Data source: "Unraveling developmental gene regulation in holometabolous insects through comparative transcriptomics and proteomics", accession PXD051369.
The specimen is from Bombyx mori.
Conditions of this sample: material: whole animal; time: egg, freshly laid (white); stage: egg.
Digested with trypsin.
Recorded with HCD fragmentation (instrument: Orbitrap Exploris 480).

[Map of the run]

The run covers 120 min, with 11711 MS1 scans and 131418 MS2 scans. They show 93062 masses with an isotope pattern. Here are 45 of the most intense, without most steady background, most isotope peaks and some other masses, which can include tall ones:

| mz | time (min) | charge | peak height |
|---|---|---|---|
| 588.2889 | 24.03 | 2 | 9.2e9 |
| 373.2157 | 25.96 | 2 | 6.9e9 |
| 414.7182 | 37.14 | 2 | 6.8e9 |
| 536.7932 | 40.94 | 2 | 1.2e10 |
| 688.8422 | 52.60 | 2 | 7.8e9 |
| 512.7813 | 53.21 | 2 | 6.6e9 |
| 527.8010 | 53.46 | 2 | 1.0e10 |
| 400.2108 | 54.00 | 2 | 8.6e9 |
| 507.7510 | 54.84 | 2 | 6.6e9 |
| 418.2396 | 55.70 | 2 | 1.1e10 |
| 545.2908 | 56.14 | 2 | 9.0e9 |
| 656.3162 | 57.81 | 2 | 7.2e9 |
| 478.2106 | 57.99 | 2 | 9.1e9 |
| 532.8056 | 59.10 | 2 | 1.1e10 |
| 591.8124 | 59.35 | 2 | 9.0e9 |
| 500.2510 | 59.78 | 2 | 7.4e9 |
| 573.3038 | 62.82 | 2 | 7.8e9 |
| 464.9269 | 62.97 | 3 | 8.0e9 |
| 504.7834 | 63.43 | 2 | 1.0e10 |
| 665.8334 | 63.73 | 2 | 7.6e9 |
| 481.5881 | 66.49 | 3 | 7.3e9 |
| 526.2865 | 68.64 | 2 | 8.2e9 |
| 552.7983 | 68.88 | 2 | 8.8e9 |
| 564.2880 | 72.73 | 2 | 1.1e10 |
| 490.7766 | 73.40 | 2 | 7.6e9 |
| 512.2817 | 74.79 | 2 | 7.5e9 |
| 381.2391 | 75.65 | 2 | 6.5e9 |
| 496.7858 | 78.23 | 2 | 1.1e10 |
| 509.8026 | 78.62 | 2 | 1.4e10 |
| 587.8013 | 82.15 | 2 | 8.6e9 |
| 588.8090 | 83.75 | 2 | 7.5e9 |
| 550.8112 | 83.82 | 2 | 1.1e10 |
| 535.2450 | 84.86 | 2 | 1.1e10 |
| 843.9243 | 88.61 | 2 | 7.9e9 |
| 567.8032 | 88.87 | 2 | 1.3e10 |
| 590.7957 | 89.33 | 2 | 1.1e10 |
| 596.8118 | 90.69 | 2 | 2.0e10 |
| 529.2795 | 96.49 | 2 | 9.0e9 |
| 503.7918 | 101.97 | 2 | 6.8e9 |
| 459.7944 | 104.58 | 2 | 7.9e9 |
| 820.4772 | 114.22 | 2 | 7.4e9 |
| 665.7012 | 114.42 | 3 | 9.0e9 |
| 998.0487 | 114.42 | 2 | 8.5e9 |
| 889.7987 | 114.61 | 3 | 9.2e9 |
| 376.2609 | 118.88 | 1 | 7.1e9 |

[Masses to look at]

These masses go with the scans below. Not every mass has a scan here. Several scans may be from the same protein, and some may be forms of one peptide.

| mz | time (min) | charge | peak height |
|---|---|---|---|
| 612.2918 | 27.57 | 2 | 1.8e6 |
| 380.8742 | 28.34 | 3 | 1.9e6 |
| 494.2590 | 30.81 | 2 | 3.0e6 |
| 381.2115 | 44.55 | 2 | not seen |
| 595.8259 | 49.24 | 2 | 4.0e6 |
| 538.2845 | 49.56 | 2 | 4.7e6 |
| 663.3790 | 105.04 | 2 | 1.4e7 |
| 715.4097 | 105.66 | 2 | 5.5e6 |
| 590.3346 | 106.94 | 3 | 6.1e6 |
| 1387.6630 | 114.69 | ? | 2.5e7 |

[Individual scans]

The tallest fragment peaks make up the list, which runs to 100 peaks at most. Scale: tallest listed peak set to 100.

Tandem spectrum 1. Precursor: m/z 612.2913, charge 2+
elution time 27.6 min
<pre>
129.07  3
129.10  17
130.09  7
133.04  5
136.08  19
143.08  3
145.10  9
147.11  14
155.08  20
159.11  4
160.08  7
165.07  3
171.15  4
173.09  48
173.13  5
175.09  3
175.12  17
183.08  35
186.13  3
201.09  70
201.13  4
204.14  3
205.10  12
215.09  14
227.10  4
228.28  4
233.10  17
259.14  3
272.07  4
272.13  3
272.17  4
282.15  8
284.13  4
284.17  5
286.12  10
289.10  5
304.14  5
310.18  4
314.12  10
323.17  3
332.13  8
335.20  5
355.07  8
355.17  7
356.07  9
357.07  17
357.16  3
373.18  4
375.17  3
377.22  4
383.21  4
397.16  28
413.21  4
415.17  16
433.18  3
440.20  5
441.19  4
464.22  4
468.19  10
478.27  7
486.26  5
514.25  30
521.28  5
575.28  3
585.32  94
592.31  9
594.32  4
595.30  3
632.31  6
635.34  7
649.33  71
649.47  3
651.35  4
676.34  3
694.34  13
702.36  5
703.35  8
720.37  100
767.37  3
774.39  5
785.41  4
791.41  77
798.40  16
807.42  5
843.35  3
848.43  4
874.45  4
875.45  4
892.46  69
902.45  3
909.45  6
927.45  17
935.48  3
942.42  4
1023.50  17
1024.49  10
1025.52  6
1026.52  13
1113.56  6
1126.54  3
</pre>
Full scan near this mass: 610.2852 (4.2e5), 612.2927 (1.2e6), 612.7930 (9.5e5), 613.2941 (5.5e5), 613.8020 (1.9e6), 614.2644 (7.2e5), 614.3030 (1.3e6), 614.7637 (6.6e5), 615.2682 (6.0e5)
Interpretation: EAMTAAGNTTTR
Confidence in the match: 99%
Protein: Winged helix-turn-helix domain-containing protein (A0A8R2AKZ9)
Peak annotations: y1 (175.12), y4 (478.27), y5 (592.31), y6 (649.33), y7 (720.37), y8 (791.41), y9 (892.46), y10 (1023.50), b2 (201.09), b3 (332.13), b4 (433.18), y2-NH3 (259.14), y5-NH3 (575.28), y6-NH3 (632.31), y7-H2O (702.36), y7-NH3 (703.35), y8-NH3 (774.39), y9-H2O (874.45), b2-H2O (183.08), b3-H2O (314.12), b4-H2O (415.17), a2 (173.09), a3 (304.14), internal AG (129.07), internal AA (143.08), internal MT-CO (205.10), internal MT-H2O (215.09), internal MT (233.10), internal AMTA (375.17), y9-H2O+i (875.45)

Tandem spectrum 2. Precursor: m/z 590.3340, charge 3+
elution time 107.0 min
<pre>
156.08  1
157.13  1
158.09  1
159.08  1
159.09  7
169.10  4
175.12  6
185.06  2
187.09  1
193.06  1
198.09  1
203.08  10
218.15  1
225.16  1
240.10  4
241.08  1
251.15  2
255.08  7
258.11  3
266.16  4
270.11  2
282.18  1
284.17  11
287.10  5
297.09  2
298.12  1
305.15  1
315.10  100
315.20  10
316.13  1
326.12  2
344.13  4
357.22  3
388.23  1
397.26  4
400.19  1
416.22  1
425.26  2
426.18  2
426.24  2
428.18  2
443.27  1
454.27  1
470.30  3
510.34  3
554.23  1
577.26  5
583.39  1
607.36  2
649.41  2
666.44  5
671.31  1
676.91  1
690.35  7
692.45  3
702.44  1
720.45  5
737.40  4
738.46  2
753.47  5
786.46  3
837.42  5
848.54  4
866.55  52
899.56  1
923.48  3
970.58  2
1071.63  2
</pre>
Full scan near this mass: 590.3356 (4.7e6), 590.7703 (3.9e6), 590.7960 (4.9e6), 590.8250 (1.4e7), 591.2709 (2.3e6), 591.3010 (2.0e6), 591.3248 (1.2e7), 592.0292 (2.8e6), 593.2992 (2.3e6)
Interpretation: ASEQPALTAIHTIFLR selected as M+1
Confidence in the match: 90%
Protein: Peroxidase (A0A8R2GCZ5)
Peak annotations: y1 (175.12), y5 (649.41), y6 (786.46), y7 (899.56), y8 (970.58), y9 (1071.63), y12(2+) (676.91), b2 (159.08), y1-NH3 (158.09), y4-NH3(2+) (266.16), b3-H2O (270.11)

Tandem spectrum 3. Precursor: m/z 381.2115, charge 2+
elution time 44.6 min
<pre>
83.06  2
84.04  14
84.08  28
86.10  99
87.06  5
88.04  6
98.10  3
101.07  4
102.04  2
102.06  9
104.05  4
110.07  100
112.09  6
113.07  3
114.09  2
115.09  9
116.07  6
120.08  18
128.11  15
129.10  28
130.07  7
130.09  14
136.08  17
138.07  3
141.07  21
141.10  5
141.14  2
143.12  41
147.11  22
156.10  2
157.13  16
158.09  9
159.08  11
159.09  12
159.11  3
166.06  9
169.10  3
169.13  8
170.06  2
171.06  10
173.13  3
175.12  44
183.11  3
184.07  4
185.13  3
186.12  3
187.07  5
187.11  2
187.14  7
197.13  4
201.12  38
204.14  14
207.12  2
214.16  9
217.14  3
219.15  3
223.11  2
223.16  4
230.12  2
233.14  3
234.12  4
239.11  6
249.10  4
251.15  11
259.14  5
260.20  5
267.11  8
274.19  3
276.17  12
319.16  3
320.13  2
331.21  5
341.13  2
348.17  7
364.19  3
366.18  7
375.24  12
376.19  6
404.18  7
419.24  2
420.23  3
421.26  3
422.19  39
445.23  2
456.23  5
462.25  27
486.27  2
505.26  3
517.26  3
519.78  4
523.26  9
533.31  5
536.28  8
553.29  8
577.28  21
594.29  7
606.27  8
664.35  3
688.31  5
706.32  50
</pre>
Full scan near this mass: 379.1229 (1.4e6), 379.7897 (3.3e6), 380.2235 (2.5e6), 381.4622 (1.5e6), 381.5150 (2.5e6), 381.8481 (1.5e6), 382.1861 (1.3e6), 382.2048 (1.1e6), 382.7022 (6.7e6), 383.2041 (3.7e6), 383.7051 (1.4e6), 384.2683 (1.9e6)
Interpretation: unknown

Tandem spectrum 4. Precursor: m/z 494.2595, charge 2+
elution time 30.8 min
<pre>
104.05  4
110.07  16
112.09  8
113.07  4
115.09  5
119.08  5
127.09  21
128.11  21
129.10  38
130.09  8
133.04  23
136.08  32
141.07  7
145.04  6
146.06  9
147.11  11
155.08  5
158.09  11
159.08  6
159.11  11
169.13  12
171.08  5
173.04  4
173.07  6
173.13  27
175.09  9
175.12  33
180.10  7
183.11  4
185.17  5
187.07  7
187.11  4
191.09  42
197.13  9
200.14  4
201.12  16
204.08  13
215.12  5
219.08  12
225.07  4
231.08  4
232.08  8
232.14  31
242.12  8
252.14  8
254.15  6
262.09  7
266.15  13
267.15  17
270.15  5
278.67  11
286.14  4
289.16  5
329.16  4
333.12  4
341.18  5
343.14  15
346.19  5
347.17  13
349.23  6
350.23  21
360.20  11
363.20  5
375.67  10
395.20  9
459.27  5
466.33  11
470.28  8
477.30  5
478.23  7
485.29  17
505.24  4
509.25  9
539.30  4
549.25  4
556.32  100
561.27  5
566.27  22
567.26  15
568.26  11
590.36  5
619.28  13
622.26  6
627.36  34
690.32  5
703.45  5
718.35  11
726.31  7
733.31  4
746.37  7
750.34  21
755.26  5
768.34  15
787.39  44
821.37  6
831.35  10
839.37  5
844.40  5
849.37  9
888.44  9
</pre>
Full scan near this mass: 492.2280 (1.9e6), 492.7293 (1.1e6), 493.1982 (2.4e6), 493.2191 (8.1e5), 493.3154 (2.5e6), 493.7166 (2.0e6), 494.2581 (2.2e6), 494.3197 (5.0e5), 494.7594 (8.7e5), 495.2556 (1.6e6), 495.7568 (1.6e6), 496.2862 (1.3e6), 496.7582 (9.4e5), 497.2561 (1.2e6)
Interpretation: VTC(+57.02)APVAGGR
Confidence in the match: 99%
Protein: Winged helix-turn-helix domain-containing protein (A0A8R2AKZ9)
Peak annotations: y1 (175.12), y2 (232.14), y3 (289.16), y4 (360.20), y5 (459.27), y6 (556.32), y6(2+) (278.67), y7 (627.36), y8 (787.39), y9 (888.44), b2 (201.12), y1-NH3 (158.09), y2-NH3 (215.12), y6-NH3 (539.30), b2-H2O (183.11), b3-H2O (343.14), a2 (173.13), internal TC(+57.02)A (333.12), imm(R-NH3) (112.09), imm(C(cam)) (133.04)

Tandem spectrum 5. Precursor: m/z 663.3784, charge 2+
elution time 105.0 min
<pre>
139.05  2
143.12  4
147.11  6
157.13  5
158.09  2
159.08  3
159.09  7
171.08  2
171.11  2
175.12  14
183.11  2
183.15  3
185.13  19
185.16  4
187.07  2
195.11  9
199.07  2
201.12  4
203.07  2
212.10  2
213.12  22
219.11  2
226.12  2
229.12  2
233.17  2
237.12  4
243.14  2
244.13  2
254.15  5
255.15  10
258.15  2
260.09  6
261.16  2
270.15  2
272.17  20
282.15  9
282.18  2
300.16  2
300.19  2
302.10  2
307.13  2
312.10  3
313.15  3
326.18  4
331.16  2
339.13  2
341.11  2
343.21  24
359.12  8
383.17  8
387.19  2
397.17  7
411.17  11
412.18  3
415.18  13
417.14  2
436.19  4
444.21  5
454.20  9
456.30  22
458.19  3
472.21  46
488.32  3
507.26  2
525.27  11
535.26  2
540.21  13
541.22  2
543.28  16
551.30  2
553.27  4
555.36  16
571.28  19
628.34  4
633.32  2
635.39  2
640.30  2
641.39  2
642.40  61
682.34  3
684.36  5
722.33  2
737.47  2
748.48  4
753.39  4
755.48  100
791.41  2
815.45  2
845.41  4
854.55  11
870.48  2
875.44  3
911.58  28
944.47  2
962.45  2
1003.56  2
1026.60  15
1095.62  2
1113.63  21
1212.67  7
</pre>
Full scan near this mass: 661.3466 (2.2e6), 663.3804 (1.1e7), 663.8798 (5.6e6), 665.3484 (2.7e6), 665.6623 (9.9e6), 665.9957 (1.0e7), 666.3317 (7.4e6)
Interpretation: EGLDRLRGVPGR selected as M+1
Confidence in the match: 35%
Protein: Winged helix-turn-helix domain-containing protein (A0A8R2AKZ9), if the peptide is right
Peak annotations: y1 (175.12), y6 (641.39), b2 (187.07), b3 (300.16), b4 (415.18), b5 (571.28), b6 (684.36), y1-NH3 (158.09), b3-H2O (282.15), b4-H2O (397.17), b5-H2O (553.27), a2 (159.08), a4 (387.19), y6+i (642.40)

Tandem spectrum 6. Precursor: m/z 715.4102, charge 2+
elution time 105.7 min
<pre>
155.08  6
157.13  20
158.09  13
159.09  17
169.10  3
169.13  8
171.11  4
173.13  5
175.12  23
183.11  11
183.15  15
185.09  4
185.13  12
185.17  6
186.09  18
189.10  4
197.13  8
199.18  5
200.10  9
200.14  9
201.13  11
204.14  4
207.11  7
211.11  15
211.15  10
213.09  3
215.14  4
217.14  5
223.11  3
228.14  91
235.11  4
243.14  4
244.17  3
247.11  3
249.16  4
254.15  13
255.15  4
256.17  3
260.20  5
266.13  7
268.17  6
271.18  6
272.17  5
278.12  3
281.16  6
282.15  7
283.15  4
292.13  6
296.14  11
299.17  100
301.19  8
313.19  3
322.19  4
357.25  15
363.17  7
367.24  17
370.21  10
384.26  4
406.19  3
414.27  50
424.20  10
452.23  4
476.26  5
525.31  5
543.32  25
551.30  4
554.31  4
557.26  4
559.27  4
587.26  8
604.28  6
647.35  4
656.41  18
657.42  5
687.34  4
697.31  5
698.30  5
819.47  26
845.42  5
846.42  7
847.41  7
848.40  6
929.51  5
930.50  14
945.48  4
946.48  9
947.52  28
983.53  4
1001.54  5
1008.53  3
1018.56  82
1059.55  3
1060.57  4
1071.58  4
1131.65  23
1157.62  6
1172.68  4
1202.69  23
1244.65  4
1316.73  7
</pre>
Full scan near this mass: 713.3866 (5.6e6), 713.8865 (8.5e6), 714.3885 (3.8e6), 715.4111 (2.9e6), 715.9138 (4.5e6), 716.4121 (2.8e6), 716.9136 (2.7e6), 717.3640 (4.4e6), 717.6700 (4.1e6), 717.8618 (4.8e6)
Interpretation: INAIAQYLEGPLK
Confidence in the match: 99%
Protein: Ragulator complex protein LAMTOR2 homolog (693106, Q2F5P9)
Peak annotations: y2 (260.20), y3 (357.25), y4 (414.27), y5 (543.32), y6 (656.41), y7 (819.47), y8 (947.52), y9 (1018.56), y10 (1131.65), y11 (1202.69), y12 (1316.73), b2 (228.14), b3 (299.17), y5-H2O (525.31), y8-H2O (929.51), y8-NH3 (930.50), y9-NH3 (1001.54), b2-NH3 (211.11), b3-H2O (281.16), b3-NH3 (282.15), a2 (200.14), a3 (271.18), internal GP (155.08), internal AI-CO (157.13), internal NA-CO (158.09), internal PL-CO (183.15), internal AI (185.13), internal NA (186.09), internal AQ (200.10), internal PL (211.15), internal LE-CO (215.14), internal LE (243.14), internal AIA (256.17), internal GPL (268.17), internal QY (292.13), internal IAQ (313.19), internal AQY (363.17), internal NAIA (370.21)

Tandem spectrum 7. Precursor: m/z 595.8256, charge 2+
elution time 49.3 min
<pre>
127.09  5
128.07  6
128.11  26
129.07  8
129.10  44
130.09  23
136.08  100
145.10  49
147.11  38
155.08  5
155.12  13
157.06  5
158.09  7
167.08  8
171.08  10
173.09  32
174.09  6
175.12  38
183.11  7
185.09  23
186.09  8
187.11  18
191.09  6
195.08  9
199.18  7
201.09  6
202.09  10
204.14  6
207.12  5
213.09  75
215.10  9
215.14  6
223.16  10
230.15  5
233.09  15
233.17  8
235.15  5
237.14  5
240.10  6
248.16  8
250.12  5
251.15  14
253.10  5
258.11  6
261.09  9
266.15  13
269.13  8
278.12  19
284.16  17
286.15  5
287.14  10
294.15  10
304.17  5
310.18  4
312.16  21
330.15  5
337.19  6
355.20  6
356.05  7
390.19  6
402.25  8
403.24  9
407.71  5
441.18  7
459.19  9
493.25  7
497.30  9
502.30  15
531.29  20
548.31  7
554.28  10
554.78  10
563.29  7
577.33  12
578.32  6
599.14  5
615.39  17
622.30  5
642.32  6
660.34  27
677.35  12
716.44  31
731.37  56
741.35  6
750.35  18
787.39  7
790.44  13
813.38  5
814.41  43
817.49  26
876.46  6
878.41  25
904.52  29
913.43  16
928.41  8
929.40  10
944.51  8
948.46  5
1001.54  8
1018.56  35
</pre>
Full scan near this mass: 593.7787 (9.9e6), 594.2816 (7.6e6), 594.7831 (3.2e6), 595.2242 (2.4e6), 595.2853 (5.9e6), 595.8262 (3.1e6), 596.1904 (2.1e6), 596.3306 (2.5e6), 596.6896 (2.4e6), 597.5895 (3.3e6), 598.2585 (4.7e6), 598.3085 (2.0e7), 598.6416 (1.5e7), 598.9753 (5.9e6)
Interpretation: TANSTTLVVER
Confidence in the match: 99%
Protein: Winged helix-turn-helix domain-containing protein (A0A8R2AKZ9)
Peak annotations: y1 (175.12), y2 (304.17), y3 (403.24), y4 (502.30), y5 (615.39), y6 (716.44), y7 (817.49), y8 (904.52), y9 (1018.56), b2 (173.09), b3 (287.14), y1-NH3 (158.09), y9-NH3 (1001.54), b2-H2O (155.08), b3-H2O (269.13), a2 (145.10)

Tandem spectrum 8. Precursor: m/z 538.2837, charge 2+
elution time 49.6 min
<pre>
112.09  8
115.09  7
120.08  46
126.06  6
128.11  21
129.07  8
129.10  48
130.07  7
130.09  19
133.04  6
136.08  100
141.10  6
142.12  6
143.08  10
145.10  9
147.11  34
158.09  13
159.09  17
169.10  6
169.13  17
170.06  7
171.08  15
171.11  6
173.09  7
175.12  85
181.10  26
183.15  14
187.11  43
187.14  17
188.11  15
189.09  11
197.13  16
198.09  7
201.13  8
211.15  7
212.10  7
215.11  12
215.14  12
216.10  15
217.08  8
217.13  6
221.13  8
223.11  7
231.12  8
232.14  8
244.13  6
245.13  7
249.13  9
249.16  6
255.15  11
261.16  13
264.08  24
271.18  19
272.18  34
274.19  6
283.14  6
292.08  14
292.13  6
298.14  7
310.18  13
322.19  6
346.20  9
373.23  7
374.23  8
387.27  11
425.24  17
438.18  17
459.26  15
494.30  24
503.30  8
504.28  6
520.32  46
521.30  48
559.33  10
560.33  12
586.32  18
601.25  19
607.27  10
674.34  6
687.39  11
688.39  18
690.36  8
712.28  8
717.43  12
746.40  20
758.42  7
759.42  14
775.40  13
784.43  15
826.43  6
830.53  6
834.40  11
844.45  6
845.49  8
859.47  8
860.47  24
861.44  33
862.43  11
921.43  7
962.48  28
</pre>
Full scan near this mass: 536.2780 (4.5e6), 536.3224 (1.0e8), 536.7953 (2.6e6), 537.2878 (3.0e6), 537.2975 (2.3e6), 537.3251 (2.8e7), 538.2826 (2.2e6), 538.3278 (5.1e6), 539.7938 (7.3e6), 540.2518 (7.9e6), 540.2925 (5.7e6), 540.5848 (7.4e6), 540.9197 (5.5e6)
Interpretation: ITDC(+57.02)AQLVR
Confidence in the match: 90%
Protein: Peroxidase (A0A8R2GCZ5)
Peak annotations: y1 (175.12), y2 (274.19), y3 (387.27), y6 (746.40), y8 (962.48), b2 (215.14), y1-NH3 (158.09), b2-H2O (197.13), a2 (187.14), imm(R-NH3) (112.09), imm(C(cam)) (133.04)
Looks chimeric with: DVTAQGDLVR (2+, m/z 537.29): b2 (215.11), y5 (559.33), y6 (687.39), y7 (758.42), y8 (859.47)

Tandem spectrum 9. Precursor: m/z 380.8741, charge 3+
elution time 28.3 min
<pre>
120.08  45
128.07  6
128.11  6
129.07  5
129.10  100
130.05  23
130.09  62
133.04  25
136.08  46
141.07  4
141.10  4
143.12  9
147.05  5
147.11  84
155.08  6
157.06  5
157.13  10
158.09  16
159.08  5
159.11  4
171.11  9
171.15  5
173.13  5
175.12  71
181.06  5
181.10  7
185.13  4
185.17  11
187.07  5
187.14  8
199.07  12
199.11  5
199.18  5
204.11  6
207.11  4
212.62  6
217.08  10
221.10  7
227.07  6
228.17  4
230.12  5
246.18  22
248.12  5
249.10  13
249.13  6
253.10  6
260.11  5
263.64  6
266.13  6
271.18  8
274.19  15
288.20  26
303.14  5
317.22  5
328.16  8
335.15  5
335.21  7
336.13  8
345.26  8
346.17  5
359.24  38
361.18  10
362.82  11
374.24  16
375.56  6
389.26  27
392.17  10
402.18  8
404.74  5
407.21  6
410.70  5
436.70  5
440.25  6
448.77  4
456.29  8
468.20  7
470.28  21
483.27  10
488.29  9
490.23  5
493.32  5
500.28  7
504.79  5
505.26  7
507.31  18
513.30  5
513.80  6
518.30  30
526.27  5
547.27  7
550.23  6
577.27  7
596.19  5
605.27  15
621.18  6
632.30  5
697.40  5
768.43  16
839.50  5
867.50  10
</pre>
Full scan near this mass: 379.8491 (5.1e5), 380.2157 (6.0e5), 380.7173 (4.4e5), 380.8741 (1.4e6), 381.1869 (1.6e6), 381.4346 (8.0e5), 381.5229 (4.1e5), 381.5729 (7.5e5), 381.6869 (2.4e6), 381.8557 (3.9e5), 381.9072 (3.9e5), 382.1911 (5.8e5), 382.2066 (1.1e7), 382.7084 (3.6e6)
Interpretation: QHSVDTQVVK
Confidence in the match: 90%
Protein: Winged helix-turn-helix domain-containing protein (A0A8R2AKZ9)
Peak annotations: y1 (147.11), y2 (246.18), y3 (345.26), y3(2+) (173.13), b2 (266.13), y1-H2O (129.10), y1-NH3 (130.09), y2-H2O (228.17), y4-NH3 (456.29), b2-H2O (248.12), b2-NH3 (249.10), b3-H2O (335.15), b3-NH3 (336.13), b5-NH3 (550.23)

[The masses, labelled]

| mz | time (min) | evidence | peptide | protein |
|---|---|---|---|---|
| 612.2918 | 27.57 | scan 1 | EAMTAAGNTTTR | Winged helix-turn-helix domain-containing protein (A0A8R2AKZ9) |
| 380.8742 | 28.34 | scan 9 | QHSVDTQVVK | Winged helix-turn-helix domain-containing protein (A0A8R2AKZ9) |
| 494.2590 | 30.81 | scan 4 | VTC(+57.02)APVAGGR | Winged helix-turn-helix domain-containing protein (A0A8R2AKZ9) |
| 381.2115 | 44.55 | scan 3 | unassigned | - |
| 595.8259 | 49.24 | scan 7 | TANSTTLVVER | Winged helix-turn-helix domain-containing protein (A0A8R2AKZ9) |
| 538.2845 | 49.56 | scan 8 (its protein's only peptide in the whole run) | ITDC(+57.02)AQLVR | Peroxidase (A0A8R2GCZ5) (rests on one peptide) |
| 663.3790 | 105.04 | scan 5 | EGLDRLRGVPGR selected as M+1 (only a guess) | Winged helix-turn-helix domain-containing protein (A0A8R2AKZ9), if the peptide is right |
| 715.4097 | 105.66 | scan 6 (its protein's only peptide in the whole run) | INAIAQYLEGPLK | Ragulator complex protein LAMTOR2 homolog (Q2F5P9) (rests on one peptide) |
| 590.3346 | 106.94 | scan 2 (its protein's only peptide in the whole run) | ASEQPALTAIHTIFLR selected as M+1 | Peroxidase (A0A8R2GCZ5) (rests on one peptide) |
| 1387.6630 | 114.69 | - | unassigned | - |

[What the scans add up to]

- Scans 1, 4, 7 and 9: 4 peptides of Winged helix-turn-helix domain-containing protein (A0A8R2AKZ9). These scans cover residues 16-26, 246-255, 326-337 and 487-496 of its 579 residues. Scan 5 may belong here too.
- Scans 2 and 8: 2 peptides of Peroxidase (A0A8R2GCZ5). These scans cover residues 902-917 and 1289-1297 of its 1344 residues.